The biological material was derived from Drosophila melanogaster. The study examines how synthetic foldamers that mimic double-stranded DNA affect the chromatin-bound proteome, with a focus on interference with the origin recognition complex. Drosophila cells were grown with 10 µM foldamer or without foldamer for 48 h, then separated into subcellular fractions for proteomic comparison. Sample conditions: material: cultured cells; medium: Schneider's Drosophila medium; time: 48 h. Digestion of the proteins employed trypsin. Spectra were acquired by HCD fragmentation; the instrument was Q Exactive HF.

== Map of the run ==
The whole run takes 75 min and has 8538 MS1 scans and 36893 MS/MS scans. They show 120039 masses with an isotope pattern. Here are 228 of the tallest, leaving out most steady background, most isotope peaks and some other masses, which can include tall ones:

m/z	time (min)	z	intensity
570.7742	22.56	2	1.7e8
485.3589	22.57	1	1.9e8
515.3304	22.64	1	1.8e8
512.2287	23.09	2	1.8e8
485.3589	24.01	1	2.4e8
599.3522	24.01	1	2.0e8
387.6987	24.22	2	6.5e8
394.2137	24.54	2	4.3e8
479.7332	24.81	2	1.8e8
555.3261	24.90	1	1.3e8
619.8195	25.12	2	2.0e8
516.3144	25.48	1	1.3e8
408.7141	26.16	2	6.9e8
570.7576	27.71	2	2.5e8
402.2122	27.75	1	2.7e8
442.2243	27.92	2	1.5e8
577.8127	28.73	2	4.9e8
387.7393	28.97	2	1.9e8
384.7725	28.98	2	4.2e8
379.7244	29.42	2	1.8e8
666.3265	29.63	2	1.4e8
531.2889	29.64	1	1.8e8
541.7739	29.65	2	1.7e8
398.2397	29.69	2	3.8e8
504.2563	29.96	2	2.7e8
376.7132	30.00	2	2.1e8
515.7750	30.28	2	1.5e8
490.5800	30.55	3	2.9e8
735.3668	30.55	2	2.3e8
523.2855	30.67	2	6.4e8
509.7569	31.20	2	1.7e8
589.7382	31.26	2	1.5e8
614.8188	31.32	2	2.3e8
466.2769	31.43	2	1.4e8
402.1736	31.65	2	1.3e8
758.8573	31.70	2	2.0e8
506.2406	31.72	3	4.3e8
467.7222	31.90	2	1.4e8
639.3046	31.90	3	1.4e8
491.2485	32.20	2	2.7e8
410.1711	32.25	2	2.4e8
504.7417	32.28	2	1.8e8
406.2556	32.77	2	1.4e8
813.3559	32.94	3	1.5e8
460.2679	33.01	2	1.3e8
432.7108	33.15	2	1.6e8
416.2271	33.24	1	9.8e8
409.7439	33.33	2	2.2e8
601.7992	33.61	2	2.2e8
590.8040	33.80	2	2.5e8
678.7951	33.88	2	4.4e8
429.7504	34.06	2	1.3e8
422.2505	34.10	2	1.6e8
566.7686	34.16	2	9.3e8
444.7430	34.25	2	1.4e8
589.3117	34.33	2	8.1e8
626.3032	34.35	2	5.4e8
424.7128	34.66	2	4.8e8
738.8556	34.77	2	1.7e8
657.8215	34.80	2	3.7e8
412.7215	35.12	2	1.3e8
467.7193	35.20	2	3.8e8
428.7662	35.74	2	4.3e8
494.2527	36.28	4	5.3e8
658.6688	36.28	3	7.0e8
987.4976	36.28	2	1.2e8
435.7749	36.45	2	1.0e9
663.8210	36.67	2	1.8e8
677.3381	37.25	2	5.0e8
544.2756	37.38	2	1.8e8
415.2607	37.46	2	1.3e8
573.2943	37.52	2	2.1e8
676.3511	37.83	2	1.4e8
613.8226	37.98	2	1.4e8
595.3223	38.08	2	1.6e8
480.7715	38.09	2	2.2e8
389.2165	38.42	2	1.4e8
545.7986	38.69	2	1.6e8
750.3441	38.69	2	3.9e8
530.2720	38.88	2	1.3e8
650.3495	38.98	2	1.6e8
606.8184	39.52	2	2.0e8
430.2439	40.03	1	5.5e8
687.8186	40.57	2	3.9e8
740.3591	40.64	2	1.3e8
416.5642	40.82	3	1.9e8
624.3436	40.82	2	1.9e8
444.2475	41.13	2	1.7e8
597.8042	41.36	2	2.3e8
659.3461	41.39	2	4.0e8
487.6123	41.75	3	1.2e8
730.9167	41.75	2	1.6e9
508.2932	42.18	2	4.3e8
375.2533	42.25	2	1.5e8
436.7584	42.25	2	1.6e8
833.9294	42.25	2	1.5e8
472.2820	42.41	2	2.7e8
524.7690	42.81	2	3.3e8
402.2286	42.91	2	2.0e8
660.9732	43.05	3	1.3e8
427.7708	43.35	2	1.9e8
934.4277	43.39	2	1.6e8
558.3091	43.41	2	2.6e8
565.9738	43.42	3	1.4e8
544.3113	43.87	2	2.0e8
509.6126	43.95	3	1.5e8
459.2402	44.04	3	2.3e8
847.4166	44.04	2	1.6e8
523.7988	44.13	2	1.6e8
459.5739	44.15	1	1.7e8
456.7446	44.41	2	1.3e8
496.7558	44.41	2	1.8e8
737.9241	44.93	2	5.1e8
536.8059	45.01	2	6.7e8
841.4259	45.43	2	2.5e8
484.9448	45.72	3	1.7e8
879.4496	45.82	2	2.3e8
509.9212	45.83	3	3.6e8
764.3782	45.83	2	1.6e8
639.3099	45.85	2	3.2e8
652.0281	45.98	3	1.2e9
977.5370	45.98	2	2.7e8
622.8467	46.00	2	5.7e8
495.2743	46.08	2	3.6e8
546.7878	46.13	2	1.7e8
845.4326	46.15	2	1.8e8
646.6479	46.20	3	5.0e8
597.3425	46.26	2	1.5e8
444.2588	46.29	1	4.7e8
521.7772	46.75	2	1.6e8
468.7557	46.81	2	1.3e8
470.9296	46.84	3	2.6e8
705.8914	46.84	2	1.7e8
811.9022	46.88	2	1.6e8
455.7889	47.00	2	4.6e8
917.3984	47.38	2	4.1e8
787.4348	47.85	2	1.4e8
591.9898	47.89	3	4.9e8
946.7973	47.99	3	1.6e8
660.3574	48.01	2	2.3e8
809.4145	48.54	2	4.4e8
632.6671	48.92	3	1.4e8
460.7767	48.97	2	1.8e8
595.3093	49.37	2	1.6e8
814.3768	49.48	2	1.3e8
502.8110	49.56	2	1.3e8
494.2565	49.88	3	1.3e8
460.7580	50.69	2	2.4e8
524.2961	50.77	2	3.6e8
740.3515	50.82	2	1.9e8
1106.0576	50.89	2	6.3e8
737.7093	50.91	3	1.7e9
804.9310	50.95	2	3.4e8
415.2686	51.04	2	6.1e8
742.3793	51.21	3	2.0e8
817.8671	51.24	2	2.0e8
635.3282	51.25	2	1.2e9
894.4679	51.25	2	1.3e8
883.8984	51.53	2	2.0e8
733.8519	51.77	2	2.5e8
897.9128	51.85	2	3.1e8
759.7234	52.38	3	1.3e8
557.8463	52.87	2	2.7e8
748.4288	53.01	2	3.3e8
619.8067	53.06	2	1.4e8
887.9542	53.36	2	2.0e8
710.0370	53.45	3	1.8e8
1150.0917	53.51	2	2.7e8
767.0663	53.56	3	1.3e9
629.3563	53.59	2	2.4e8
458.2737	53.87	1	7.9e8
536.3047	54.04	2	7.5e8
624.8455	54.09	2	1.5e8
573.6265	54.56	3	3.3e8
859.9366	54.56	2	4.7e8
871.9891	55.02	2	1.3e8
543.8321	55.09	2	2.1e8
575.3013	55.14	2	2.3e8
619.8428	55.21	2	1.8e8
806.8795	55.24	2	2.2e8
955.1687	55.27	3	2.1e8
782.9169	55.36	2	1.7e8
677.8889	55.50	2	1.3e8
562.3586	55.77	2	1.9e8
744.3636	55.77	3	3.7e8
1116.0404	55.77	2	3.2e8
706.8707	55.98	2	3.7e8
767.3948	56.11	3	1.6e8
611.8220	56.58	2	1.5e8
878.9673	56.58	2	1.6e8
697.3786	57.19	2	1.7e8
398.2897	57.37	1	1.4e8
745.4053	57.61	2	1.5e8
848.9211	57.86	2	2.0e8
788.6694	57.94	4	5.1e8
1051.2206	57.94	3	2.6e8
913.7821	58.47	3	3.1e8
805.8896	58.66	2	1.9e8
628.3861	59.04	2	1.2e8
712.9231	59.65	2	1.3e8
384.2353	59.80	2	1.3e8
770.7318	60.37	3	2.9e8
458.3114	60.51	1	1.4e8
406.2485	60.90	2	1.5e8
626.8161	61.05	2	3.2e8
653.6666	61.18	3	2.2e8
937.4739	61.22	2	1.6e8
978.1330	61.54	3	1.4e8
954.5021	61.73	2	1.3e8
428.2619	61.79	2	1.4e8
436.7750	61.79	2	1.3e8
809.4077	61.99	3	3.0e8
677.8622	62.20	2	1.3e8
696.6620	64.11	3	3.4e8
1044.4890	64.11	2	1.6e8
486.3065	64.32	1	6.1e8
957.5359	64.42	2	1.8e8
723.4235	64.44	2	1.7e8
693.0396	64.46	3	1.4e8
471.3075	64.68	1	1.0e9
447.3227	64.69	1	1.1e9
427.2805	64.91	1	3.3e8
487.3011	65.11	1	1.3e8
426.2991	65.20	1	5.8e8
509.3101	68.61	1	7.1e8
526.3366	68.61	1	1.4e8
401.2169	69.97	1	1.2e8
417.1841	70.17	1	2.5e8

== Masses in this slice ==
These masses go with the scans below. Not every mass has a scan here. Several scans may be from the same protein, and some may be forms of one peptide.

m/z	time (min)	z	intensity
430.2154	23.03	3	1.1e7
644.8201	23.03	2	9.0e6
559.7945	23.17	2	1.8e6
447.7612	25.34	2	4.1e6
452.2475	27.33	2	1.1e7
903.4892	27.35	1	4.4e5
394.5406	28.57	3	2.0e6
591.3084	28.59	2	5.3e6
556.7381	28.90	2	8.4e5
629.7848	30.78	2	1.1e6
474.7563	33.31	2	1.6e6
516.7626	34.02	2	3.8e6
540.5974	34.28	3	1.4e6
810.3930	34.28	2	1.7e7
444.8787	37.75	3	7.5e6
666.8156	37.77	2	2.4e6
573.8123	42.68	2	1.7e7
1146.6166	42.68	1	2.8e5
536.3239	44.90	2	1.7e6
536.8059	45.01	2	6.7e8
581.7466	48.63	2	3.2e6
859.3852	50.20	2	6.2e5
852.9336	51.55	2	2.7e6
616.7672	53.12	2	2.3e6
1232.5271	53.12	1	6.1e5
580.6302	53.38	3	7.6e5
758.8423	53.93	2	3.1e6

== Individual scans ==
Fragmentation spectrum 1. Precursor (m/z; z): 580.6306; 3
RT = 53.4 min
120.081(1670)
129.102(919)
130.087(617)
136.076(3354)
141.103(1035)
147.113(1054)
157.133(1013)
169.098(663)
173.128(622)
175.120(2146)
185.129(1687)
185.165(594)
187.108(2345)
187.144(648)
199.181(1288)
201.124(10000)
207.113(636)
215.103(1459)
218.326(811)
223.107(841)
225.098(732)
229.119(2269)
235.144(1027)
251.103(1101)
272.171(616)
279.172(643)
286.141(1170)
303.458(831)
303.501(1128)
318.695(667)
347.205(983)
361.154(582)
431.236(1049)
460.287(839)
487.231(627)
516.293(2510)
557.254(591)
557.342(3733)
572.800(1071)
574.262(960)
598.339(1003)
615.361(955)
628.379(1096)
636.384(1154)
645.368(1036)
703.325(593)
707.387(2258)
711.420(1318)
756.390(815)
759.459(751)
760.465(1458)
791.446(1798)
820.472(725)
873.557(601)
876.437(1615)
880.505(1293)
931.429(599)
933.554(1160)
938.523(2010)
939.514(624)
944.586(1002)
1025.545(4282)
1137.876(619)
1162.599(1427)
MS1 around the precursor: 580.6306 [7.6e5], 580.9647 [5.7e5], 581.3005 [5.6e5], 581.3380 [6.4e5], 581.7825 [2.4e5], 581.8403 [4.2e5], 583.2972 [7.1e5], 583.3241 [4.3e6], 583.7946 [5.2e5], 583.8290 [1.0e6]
Identified fragments:
175.120: y1 +R
347.205: y3 +TA
460.287: y4 +L
557.342: y5 +P
279.172: y5 2+
628.379: y6 +A
791.446: y7 +Y
938.523: y8 +F
1025.545: y9 +S
1162.599: y10 +H
756.390: y13 2+ +SYV
229.119: b2 +DI
572.800: y10-H2O 2+
931.429: b8-H2O
201.124: a2
141.103: int AP-CO
169.098: int AP
223.107: int SY-CO
225.098: int HS
251.103: int SY
487.231: int SYVH
120.081: immonium F
136.076: immonium Y
Suggested sequence: DISYVHSFYAPLTAR (0.99)
From: Vacuolar protein sorting-associated protein 33A (car, Q9Y1I2)

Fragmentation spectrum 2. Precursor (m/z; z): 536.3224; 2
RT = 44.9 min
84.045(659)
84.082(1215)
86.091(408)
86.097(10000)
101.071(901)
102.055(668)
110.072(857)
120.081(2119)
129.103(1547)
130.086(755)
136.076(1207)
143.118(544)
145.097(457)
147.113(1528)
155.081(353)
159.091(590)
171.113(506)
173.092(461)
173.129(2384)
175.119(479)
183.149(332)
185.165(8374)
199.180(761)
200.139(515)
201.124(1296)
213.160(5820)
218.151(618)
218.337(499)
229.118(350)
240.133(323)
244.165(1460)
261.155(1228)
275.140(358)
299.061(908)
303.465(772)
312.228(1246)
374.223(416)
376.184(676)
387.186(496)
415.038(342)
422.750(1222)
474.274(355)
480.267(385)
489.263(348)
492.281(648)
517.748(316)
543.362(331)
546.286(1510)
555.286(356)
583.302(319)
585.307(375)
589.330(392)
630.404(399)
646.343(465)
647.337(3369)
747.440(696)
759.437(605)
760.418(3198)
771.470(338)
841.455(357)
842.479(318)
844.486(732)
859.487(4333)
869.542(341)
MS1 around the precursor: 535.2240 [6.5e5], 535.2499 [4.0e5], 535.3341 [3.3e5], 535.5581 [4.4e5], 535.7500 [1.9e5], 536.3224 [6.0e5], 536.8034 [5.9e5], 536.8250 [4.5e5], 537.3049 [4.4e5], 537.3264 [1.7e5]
Identified fragments:
147.113: y1 +K
261.155: y2 +N
376.184: y3 +D
489.263: y4 +L
546.286: y5 +G
647.337: y6 +T
760.418: y7 +L
859.487: y8 +V
213.160: b2 +VI
312.228: b3 +V
129.103: y1-H2O
130.086: y1-NH3
185.165: a2
143.118: int GL-CO
171.113: int GL
201.124: int LD-CO
229.118: int LD
387.186: int TGLD
84.082: immonium K-NH3
86.097: immonium L/I
Suggested sequence: VIVLTGLDNK (0.99)
From: RE36966p (Dmel\CG7739, Q9VUQ7)

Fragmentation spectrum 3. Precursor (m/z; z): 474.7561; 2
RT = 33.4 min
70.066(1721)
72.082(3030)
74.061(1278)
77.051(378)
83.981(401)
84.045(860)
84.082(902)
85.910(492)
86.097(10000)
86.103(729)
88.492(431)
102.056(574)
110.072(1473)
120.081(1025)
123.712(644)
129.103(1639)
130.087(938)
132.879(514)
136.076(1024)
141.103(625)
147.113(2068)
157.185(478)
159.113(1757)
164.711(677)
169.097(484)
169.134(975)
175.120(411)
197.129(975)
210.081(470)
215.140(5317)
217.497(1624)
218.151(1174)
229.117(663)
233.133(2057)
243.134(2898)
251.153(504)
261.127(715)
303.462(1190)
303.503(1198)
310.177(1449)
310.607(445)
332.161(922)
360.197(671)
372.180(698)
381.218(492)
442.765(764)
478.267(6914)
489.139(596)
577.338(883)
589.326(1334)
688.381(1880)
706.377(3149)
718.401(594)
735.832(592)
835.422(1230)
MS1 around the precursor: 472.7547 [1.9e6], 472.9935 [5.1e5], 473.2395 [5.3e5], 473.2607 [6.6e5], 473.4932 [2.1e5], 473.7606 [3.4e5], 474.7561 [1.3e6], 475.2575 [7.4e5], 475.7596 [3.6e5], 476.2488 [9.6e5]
Identified fragments:
147.113: y1 +K
310.177: y2 +Y
381.218: y3 +A
478.267: y4 +P
577.338: y5 +V
706.377: y6 +E
835.422: y7 +E
243.134: b2 +LE
372.180: b3 +E
129.103: y1-H2O
130.087: y1-NH3
215.140: a2
141.103: int PA-CO
169.097: int PA
169.134: int VP-CO
197.129: int VP
229.117: int EV
332.161: int PAY
70.066: immonium P
72.082: immonium V
84.045: immonium E-H2O
84.082: immonium K-NH3
86.097: immonium L/I
102.056: immonium E
136.076: immonium Y
Suggested sequence: LEEVPAYK (0.99)
From: GH11341p (Rpn5, Q9V3Z4)

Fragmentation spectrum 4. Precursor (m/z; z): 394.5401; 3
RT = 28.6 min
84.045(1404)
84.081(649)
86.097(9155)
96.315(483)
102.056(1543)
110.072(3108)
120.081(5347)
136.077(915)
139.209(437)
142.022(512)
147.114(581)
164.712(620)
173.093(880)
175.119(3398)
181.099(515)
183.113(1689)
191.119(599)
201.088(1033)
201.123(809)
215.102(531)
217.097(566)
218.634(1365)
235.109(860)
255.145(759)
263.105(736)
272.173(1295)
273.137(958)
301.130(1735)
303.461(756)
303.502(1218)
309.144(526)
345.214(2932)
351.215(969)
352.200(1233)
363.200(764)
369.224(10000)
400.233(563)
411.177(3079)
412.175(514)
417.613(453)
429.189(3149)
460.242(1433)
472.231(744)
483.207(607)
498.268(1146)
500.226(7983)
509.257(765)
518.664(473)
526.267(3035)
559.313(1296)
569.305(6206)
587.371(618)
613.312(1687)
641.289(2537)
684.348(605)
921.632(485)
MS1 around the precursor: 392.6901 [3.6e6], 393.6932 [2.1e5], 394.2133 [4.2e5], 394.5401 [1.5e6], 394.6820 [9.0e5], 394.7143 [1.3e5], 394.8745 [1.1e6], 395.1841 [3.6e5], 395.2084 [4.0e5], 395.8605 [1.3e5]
Identified fragments:
175.119: y1 +R
272.173: y2 +P
369.224: y3 +P
498.268: y4 +E
569.305: y5 +A
301.130: b2 +HY
429.189: b3 +Q
500.226: b4 +A
613.312: b5 +I
684.348: b6 +A
255.145: y2-NH3
351.215: y3-H2O
352.200: y3-NH3
411.177: b3-H2O
273.137: a2
472.231: a4
173.093: int AE-CO
201.088: int AE
84.045: immonium E-H2O
86.097: immonium L/I
102.056: immonium E
110.072: immonium H
136.077: immonium Y
Suggested sequence: HYQAIAEPPR (0.99)
From: GH11341p (Rpn5, Q9V3Z4)

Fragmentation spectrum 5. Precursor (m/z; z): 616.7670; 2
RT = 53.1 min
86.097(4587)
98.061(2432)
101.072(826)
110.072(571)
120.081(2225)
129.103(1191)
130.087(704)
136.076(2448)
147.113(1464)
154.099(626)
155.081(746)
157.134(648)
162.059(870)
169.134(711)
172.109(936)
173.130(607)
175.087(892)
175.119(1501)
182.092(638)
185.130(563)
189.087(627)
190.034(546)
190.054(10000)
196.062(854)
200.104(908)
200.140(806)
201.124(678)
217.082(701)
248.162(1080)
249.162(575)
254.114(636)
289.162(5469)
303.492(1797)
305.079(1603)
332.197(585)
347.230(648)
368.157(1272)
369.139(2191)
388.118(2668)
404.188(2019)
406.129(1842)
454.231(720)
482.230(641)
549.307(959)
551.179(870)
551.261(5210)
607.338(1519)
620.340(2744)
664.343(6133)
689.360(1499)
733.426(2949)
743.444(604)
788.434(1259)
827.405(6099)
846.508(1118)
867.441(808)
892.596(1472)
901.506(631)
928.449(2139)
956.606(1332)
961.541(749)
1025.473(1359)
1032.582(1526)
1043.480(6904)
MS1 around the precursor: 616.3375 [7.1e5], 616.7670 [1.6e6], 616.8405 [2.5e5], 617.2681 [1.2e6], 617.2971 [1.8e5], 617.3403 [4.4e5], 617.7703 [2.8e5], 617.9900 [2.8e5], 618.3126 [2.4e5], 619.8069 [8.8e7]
Identified fragments:
175.119: y1 +R
289.162: y3 +GG
404.188: y4 +D
551.261: y5 +F
664.343: y6 +L
827.405: y7 +Y
928.449: y8 +T
1043.480: y9 +D
190.054: b1 +[Acetyl]-M[Oxidation]
305.079: b2 +D
406.129: b3 +T
1025.473: y9-H2O
388.118: b3-H2O
551.179: b4-H2O
162.059: a1
189.087: int DT-CO
217.082: int DT
86.097: immonium L/I
120.081: immonium F
136.076: immonium Y
Suggested sequence: [Acetyl]-M[Oxidation]DTYLFDGGR (0.99)
From: GH11341p (Rpn5, Q9V3Z4)

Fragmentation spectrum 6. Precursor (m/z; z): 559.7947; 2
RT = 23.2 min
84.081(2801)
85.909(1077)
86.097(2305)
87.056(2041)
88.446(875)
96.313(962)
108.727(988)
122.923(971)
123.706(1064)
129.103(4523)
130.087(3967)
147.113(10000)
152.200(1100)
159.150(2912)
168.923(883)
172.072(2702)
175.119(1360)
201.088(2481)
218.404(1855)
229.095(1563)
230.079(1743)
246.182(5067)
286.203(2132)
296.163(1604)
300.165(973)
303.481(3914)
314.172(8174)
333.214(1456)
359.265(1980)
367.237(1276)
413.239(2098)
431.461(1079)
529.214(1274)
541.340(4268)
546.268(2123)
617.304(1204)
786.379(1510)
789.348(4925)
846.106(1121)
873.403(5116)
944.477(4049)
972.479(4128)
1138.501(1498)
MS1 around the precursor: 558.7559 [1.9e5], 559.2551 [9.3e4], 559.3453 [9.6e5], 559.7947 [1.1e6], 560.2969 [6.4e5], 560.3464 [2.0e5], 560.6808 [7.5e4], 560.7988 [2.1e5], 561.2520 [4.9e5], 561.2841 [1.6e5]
Identified fragments:
147.113: y1 +K
246.182: y2 +V
333.214: y3 +S
172.072: b2 +GN
786.379: b7
873.403: b8 +S
972.479: b9 +V
129.103: y1-H2O
130.087: y1-NH3
944.477: a9
84.081: immonium K-NH3
86.097: immonium L/I
87.056: immonium N
Suggested sequence: GNLSREESVK (0.70); another sequence or form (0.30)
From: Large ribosomal subunit protein eL29 (RpL29, Q24154), if the peptide is right
Likely interfering peptide: GGNVGDAGGAADR, charge 2, m/z 558.76; its peaks: y1 175.119, b3 229.095, y6 546.268, y7 617.304, y9 789.348

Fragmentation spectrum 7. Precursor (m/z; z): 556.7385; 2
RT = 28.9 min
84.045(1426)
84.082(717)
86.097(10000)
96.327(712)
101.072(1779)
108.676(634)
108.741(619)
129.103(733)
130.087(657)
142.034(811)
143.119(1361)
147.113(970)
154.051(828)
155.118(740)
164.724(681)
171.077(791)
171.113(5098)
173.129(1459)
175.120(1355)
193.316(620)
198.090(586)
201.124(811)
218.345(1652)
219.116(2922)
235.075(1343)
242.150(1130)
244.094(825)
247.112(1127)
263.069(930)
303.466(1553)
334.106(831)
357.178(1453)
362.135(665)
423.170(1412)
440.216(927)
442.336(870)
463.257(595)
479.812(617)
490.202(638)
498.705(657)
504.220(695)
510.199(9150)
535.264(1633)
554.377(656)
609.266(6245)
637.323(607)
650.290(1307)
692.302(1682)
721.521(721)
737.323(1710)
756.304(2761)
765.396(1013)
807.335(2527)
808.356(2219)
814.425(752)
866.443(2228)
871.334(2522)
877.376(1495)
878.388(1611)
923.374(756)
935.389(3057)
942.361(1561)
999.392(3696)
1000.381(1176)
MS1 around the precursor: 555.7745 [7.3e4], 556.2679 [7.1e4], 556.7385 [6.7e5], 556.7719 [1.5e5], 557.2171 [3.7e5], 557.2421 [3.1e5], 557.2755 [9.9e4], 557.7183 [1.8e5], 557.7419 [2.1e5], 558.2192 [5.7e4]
Identified fragments:
175.120: y1 +R
423.170: y3 +C[+58.0055]S
510.199: y4 +S
609.266: y5 +V
756.304: y6 +M[+15.9949]
871.334: y7 +D
942.361: y8 +A
999.392: y9 +G
171.113: b2 +LG
242.150: b3 +A
357.178: b4 +D
504.220: b5 +M[+15.9949]
692.302: y6-CH4SO
807.335: y7-CH4SO
935.389: y9-CH4SO
440.216: b5-CH4SO
143.119: a2
219.116: int M[+15.9949]V-CO
235.075: int DM[+15.9949]-CO
244.094: int GAD
247.112: int M[+15.9949]V
263.069: int DM[+15.9949]
334.106: int ADM[+15.9949]
86.097: immonium L/I
Suggested sequence: LGADM[+15.9949]VSC[+58.0055]SR (0.90)
From: GH11341p (Rpn5, Q9V3Z4)

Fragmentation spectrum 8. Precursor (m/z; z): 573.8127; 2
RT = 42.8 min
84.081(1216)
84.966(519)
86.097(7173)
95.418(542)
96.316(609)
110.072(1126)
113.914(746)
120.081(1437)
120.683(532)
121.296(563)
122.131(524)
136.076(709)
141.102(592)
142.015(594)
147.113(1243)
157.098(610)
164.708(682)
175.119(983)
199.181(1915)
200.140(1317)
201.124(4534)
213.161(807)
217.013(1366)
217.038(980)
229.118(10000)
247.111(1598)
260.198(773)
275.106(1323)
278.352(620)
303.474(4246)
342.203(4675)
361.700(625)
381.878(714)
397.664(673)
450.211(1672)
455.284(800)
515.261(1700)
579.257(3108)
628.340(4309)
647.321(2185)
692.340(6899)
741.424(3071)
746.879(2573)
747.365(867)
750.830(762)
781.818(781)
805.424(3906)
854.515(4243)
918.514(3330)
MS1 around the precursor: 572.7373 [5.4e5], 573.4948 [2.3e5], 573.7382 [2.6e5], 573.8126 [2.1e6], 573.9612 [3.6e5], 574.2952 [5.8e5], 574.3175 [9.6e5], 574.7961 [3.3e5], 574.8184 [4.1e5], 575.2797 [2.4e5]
Identified fragments:
175.119: y1 +R
450.211: y3 +QM[Oxidation]
579.257: y4 +E
692.340: y5 +L
805.424: y6 +I
918.514: y7 +L
229.118: b2 +VE
342.203: b3 +L
455.284: b4 +I
515.261: y4-CH4SO
628.340: y5-CH4SO
741.424: y6-CH4SO
854.515: y7-CH4SO
201.124: a2
86.097: immonium L/I
Suggested sequence: VELILEQM[Oxidation]R (0.99)
From: GH11341p (Rpn5, Q9V3Z4)

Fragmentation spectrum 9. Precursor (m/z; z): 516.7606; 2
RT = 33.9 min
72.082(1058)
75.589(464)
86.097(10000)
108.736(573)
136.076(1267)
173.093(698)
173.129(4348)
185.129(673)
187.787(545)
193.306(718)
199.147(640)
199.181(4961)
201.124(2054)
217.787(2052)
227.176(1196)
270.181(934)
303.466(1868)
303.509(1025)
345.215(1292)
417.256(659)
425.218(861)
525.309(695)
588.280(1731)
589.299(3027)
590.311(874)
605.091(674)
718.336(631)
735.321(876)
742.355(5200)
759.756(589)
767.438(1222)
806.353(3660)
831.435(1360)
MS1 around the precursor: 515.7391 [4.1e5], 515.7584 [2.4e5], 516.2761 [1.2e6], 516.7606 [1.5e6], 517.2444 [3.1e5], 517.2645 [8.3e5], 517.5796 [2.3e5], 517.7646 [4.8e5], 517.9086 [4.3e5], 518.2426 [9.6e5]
Identified fragments:
425.218: y3 +YSR
588.280: y4 +Y
735.321: y5 +M[Oxidation]
806.353: y6 +A
227.176: b2 +II
742.355: y6-CH4SO
199.181: a2
185.129: int IA
86.097: immonium L/I
136.076: immonium Y
Suggested sequence: IIAM[Oxidation]YYSR (0.90)
From: GH11341p (Rpn5, Q9V3Z4)

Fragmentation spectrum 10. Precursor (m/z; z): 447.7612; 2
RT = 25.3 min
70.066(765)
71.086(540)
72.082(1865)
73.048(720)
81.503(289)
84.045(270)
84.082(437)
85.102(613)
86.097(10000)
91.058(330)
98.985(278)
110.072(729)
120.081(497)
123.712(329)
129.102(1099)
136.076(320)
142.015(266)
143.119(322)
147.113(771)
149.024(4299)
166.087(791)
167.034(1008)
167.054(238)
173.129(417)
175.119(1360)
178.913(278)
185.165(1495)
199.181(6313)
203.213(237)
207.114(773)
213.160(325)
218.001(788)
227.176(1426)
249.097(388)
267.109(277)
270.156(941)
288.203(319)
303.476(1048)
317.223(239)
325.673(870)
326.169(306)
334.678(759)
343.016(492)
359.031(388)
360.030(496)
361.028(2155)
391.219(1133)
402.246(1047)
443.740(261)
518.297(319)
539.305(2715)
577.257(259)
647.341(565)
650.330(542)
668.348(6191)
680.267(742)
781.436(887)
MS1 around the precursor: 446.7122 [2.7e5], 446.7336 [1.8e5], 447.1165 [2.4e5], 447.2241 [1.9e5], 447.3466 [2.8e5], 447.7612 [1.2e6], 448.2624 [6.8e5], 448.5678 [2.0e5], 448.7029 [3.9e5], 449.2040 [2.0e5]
Identified fragments:
175.119: y1 +R
288.203: y2 +I
402.246: y3 +N
539.305: y4 +H
270.156: y4 2+
668.348: y5 +E
334.678: y5 2+
781.436: y6 +I
391.219: y6 2+
227.176: b2 +LI
325.673: y5-H2O 2+
199.181: a2
249.097: int EH-H2O
267.109: int EH
84.045: immonium E-H2O
86.097: immonium L/I
110.072: immonium H
Suggested sequence: LIEHNIR (0.99)
From: GH11341p (Rpn5, Q9V3Z4)

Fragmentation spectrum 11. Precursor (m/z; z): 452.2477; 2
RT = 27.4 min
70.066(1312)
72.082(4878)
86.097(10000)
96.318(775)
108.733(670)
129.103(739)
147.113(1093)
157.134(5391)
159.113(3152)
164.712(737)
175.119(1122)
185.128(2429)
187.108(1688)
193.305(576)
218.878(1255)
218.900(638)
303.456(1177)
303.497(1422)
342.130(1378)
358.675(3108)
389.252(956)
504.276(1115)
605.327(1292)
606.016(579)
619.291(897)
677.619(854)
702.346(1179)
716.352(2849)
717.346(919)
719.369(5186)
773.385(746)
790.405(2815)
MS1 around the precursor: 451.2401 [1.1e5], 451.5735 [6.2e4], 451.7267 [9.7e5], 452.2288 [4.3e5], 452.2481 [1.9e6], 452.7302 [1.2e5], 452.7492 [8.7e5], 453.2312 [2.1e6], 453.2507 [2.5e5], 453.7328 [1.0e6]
Identified fragments:
175.119: y1 +R
389.252: y3 +TI
504.276: y4 +D
605.327: y5 +T
719.369: y6 +N
790.405: y7 +A
185.128: b2 +LA
702.346: y6-NH3
773.385: y7-NH3
157.134: a2
86.097: immonium L/I
Suggested sequence: LANTDTIR (0.99)
From: GH11341p (Rpn5, Q9V3Z4)

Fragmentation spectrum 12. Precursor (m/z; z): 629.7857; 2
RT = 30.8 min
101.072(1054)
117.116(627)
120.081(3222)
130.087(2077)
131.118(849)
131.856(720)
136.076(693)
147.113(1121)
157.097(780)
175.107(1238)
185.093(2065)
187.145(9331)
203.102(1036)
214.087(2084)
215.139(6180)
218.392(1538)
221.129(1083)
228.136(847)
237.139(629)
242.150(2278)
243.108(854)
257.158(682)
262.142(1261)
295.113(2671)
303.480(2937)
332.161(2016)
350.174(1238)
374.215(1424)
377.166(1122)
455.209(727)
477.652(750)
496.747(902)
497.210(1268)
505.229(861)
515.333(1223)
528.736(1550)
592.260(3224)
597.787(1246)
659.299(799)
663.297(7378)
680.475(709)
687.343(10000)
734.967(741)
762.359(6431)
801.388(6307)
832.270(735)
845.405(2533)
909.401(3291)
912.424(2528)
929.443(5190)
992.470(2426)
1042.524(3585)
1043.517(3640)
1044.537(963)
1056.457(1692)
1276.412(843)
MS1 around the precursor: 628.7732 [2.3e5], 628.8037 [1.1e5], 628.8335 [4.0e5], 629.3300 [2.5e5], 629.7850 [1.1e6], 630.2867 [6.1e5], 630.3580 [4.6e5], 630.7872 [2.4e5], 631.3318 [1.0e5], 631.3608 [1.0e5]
Identified fragments:
147.113: y1 +K
262.142: y2 +D
377.166: y3 +D
505.229: y4 +Q
592.260: y5 +S
663.297: y6 +A
762.359: y7 +V
909.401: y8 +M[Oxidation]
455.209: y8 2+
1056.457: y9 +F
528.736: y9 2+
203.102: b2 +TT
350.174: b3 +F
497.210: b4 +M[Oxidation]
130.087: y1-NH3
845.405: y8-CH4SO
992.470: y9-CH4SO
185.093: b2-H2O
332.161: b3-H2O
175.107: a2
597.787: prec-CH4SO 2+
101.072: immonium Q
120.081: immonium F
Suggested sequence: TTFM[Oxidation]VASQDDK (0.99)
From: FI09332p (CG7671-RA, B5RJQ1)
Likely interfering peptide: TIIQNPSEAQR, charge 2, m/z 628.83; its peaks: b2 215.139, y3 374.215, y6 687.343, y7 801.388, y8 929.443

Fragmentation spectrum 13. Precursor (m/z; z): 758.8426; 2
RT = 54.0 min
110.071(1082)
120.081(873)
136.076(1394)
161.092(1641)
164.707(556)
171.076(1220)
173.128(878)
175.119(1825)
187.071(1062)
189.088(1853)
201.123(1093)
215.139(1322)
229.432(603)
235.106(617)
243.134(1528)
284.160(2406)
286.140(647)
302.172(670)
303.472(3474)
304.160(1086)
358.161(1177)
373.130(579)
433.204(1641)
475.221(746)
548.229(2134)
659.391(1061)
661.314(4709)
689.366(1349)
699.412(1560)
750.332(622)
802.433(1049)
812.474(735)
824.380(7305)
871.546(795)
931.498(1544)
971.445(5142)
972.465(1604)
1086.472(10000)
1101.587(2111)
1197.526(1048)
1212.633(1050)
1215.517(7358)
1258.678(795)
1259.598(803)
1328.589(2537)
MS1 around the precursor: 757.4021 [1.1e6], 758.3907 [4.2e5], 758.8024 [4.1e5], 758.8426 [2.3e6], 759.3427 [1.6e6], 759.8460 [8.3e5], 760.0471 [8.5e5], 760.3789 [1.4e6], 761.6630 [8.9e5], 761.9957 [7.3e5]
Identified fragments:
175.119: y1 +R
304.160: y2 +E
433.204: y3 +E
548.229: y4 +D
661.314: y5 +L
824.380: y6 +Y
971.445: y7 +F
1086.472: y8 +D
1215.517: y9 +E
1328.589: y10 +L
189.088: b2 +TS
302.172: b3 +L
171.076: b2-H2O
284.160: b3-H2O
161.092: a2
750.332: prec-NH3 2+
173.128: int SL-CO
201.123: int SL
215.139: int LE-CO
243.134: int LE
358.161: int LED
120.081: immonium F
136.076: immonium Y
Suggested sequence: TSLEDFYLDEER (0.99)
From: Pigment epithelium-derived factor (SERPINF1, Q95121, Bos taurus), a common contaminant

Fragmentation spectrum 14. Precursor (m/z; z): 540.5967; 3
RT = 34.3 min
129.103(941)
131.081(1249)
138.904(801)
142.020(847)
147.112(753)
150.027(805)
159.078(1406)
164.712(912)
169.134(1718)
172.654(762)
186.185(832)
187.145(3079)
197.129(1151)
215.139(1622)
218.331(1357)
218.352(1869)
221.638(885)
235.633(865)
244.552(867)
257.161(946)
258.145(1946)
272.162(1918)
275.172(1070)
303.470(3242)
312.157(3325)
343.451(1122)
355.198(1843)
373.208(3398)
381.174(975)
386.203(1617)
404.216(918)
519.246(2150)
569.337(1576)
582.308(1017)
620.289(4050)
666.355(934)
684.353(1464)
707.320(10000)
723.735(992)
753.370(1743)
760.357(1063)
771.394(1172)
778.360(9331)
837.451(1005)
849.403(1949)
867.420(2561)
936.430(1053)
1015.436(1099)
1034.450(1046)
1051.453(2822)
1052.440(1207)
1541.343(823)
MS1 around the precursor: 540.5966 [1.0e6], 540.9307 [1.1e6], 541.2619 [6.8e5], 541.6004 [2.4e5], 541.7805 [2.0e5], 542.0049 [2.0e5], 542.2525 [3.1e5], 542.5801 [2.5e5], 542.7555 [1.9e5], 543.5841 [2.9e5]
Identified fragments:
147.112: y1 +K
275.172: y2 +Q
404.216: y3 +E
519.246: y4 +D
620.289: y5 +T
707.320: y6 +S
778.360: y7 +A
849.403: y8 +A
936.430: y9 +S
1051.453: y10 +D
159.078: b2 +TG
272.162: b3 +L
373.208: b4 +T
569.337: b6 +PV
684.353: b7 +D
771.394: b8 +S
129.103: y1-H2O
257.161: y2-H2O
258.145: y2-NH3
386.203: y3-H2O
760.357: y7-H2O
381.174: y7-NH3 2+
355.198: b4-H2O
666.355: b7-H2O
753.370: b8-H2O
131.081: a2
169.134: int PV-CO
187.145: int LT-CO
197.129: int PV
215.139: int LT
312.157: int PVD
Suggested sequence: TGLTPVDSAASTDEQK (0.99)
From: GH11341p (Rpn5, Q9V3Z4)

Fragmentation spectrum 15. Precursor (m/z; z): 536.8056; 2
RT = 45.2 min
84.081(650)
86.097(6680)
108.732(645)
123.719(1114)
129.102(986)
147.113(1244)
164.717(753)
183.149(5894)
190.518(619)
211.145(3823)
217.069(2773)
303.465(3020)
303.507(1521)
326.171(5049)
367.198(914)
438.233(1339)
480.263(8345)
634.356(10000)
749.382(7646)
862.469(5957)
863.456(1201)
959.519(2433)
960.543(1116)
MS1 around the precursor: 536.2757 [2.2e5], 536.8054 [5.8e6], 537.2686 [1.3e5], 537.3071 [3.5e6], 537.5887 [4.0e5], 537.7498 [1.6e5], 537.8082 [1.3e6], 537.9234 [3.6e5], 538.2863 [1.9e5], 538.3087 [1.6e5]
Identified fragments: none made
Suggested sequence: none found

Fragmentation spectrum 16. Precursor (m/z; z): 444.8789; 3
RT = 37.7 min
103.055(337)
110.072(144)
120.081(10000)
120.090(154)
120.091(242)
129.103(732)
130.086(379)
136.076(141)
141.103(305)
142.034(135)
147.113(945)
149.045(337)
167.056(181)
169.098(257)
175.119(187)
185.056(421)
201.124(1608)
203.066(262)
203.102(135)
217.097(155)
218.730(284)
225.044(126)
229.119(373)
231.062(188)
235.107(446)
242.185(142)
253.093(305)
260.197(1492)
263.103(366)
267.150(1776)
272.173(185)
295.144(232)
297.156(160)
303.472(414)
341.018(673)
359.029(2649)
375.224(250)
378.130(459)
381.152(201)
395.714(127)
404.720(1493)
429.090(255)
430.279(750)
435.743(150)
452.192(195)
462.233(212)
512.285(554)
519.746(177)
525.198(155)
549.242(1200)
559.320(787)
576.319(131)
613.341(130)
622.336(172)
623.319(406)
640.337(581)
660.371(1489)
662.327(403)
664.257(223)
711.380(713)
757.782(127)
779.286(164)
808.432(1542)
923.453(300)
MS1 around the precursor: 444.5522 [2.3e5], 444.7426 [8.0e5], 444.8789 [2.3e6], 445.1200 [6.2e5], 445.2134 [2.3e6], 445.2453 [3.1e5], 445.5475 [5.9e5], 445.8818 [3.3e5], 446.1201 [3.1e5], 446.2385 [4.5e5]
Identified fragments:
147.113: y1 +K
260.197: y2 +L
375.224: y3 +D
512.285: y4 +H
640.337: y5 +Q
711.380: y6 +A
808.432: y7 +P
404.720: y7 2+
923.453: y8 +D
462.233: y8 2+
519.746: y9 2+ +D
295.144: b2 +FF
525.198: b4 +DD
129.103: y1-H2O
130.086: y1-NH3
242.185: y2-H2O
622.336: y5-H2O
623.319: y5-NH3
395.714: y7-H2O 2+
267.150: a2
141.103: int PA-CO
169.098: int PA
201.124: int DL-CO
203.066: int DD-CO
229.119: int DL
231.062: int DD
235.107: int FD-CO
253.093: int HD
263.103: int FD
297.156: int PAQ
378.130: int FDD
381.152: int QHD
452.192: int AQHD
549.242: int PAQHD
662.327: int PAQHDL
110.072: immonium H
120.081: immonium F
Suggested sequence: FFDDPAQHDLK (0.99)
From: GH11341p (Rpn5, Q9V3Z4)

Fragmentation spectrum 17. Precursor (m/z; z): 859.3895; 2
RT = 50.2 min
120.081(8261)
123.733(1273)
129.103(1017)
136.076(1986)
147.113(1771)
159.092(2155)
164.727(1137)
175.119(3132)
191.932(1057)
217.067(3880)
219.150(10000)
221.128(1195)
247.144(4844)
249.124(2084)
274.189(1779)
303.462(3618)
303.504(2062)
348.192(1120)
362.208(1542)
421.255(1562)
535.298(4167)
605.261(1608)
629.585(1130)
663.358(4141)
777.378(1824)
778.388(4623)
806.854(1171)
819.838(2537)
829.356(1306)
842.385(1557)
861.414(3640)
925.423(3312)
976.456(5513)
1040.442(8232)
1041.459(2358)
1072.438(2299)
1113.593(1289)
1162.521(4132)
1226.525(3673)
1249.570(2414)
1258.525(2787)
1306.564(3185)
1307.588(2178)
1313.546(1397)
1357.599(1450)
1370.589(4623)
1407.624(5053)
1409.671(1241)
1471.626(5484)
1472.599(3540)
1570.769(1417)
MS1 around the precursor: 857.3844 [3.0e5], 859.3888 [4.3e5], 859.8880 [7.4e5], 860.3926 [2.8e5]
Identified fragments:
175.119: y1 +R
274.189: y2 +V
421.255: y3 +F
535.298: y4 +N
663.358: y5 +Q
778.388: y6 +D
925.423: y7 +M[Oxidation]
1040.442: y8 +D
1226.525: y9 +W
1313.546: y10 +S
1370.589: y11 +G
1471.626: y12 +T
247.144: b2 +FV
348.192: b3 +T
1162.521: y9-CH4SO
605.261: y9-NH3 2+
1407.624: y12-CH4SO
219.150: a2
120.081: immonium F
159.092: immonium W
Suggested sequence: FVTGSWDM[Oxidation]DQNFVR (0.99)
From: FI09332p (CG7671-RA, B5RJQ1)

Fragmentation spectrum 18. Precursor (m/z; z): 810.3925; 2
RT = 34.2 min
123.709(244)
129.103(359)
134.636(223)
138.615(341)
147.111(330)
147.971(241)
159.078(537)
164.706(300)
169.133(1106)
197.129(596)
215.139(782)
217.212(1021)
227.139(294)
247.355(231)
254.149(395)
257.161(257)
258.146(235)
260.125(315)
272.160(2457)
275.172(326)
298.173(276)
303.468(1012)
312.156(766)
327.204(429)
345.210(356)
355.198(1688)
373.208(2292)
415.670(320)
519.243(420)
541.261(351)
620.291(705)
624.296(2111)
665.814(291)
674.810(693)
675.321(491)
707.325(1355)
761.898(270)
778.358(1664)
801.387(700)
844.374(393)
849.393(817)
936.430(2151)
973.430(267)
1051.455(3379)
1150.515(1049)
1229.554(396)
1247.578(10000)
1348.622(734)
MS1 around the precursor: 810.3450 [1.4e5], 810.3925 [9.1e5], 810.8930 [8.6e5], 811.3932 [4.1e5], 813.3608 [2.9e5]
The same neutral mass as scan 14, in a different charge state and at about the same time. The peaks in common include that scan's y2, y4, y5, y6, y7, y8, y9 and y10.
Identified fragments:
147.111: y1 +K
275.172: y2 +Q
519.243: y4 +DE
620.291: y5 +T
707.325: y6 +S
778.358: y7 +A
849.393: y8 +A
936.430: y9 +S
1051.455: y10 +D
1150.515: y11 +V
1247.578: y12 +P
624.296: y12 2+
1348.622: y13 +T
674.810: y13 2+
159.078: b2 +TG
272.160: b3 +L
373.208: b4 +T
129.103: y1-H2O
257.161: y2-H2O
258.146: y2-NH3
1229.554: y12-H2O
665.814: y13-H2O 2+
254.149: b3-H2O
355.198: b4-H2O
801.387: prec-H2O 2+
169.133: int PV-CO
197.129: int PV
215.139: int LT
260.125: int AST
312.156: int PVD
541.261: int PVDSAA
Suggested sequence: TGLTPVDSAASTDEQK (0.99)
From: GH11341p (Rpn5, Q9V3Z4)

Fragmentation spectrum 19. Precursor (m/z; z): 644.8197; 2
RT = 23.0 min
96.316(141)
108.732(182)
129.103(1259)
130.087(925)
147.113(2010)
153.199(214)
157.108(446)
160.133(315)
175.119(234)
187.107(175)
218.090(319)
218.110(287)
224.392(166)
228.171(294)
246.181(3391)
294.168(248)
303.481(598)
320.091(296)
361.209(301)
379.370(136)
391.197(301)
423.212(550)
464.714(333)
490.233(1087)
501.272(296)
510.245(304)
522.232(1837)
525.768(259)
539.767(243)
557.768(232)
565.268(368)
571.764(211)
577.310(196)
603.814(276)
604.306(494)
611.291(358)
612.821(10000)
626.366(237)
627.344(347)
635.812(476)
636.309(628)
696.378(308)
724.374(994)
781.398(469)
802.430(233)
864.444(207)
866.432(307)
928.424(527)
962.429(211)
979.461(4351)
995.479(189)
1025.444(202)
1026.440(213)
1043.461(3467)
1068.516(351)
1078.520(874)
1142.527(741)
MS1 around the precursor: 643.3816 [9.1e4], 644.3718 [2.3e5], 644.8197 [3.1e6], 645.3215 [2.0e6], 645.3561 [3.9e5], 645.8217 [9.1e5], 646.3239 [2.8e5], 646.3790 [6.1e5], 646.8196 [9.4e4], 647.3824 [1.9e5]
Identified fragments:
147.113: y1 +K
246.181: y2 +V
361.209: y3 +D
565.268: y5 +GM[Oxidation]
866.432: y8 +STL
995.479: y9 +E
294.168: b2 +RH
423.212: b3 +E
510.245: b4 +S
611.291: b5 +T
724.374: b6 +L
781.398: b7 +G
391.197: b7 2+
928.424: b8 +M[Oxidation]
464.714: b8 2+
1043.461: b9 +D
522.232: b9 2+
1142.527: b10 +V
571.764: b10 2+
129.103: y1-H2O
130.087: y1-NH3
228.171: y2-H2O
490.233: y4-H2O
802.430: y8-CH4SO
557.768: y10-H2O 2+
979.461: b9-CH4SO
1025.444: b9-H2O
1026.440: b9-NH3
696.378: a6
612.821: prec-CH4SO 2+
635.812: prec-H2O 2+
636.309: prec-NH3 2+
320.091: int GM[Oxidation]D
Suggested sequence: RHESTLGM[Oxidation]DVK (0.99)
From: Large ribosomal subunit protein eL29 (RpL29, Q24154)

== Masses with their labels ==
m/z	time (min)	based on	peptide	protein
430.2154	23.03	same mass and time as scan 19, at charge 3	RHESTLGM[Oxidation]DVK	RpL29
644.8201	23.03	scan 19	RHESTLGM[Oxidation]DVK	RpL29
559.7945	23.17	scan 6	GNLSREESVK (uncertain)	RpL29, if the peptide is right
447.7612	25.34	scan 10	LIEHNIR	Rpn5
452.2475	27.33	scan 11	LANTDTIR	Rpn5
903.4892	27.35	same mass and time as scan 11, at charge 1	LANTDTIR	Rpn5
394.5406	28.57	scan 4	HYQAIAEPPR	Rpn5
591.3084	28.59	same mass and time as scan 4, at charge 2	HYQAIAEPPR	Rpn5
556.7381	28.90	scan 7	LGADM[+15.9949]VSC[+58.0055]SR	Rpn5
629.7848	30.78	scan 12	TTFM[Oxidation]VASQDDK	FI09332p (B5RJQ1)
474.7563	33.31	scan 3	LEEVPAYK	Rpn5
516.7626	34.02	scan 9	IIAM[Oxidation]YYSR	Rpn5
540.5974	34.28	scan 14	TGLTPVDSAASTDEQK	Rpn5
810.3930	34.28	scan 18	TGLTPVDSAASTDEQK	Rpn5
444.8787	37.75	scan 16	FFDDPAQHDLK	Rpn5
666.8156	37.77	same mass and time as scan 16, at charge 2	FFDDPAQHDLK	Rpn5
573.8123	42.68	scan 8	VELILEQM[Oxidation]R	Rpn5
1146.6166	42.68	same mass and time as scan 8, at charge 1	VELILEQM[Oxidation]R	Rpn5
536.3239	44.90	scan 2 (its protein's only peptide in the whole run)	VIVLTGLDNK	RE36966p (Q9VUQ7) (rests on one peptide)
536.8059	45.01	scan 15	unlabelled	-
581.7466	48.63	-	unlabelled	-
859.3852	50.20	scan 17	FVTGSWDM[Oxidation]DQNFVR	FI09332p (B5RJQ1)
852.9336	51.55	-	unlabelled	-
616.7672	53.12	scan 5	[Acetyl]-M[Oxidation]DTYLFDGGR	Rpn5
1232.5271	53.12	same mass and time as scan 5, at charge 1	[Acetyl]-M[Oxidation]DTYLFDGGR	Rpn5
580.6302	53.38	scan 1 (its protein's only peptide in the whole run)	DISYVHSFYAPLTAR	car (rests on one peptide)
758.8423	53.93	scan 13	TSLEDFYLDEER	SERPINF1 of Bos taurus, a contaminant

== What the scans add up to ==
- Scans 3, 4, 5, 7, 8, 9, 10, 11, 14, 16 and 18: 10 peptides of GH11341p (Rpn5, Q9V3Z4). These scans cover residues 1-10, 56-65, 183-191, 213-223, 245-254, 257-272, 343-350, 399-413 and 437-444 of its 502 residues.
- Scans 12 and 17: 2 peptides of FI09332p (CG7671-RA, B5RJQ1). These scans cover residues 52-65 and 229-239 of its 379 residues.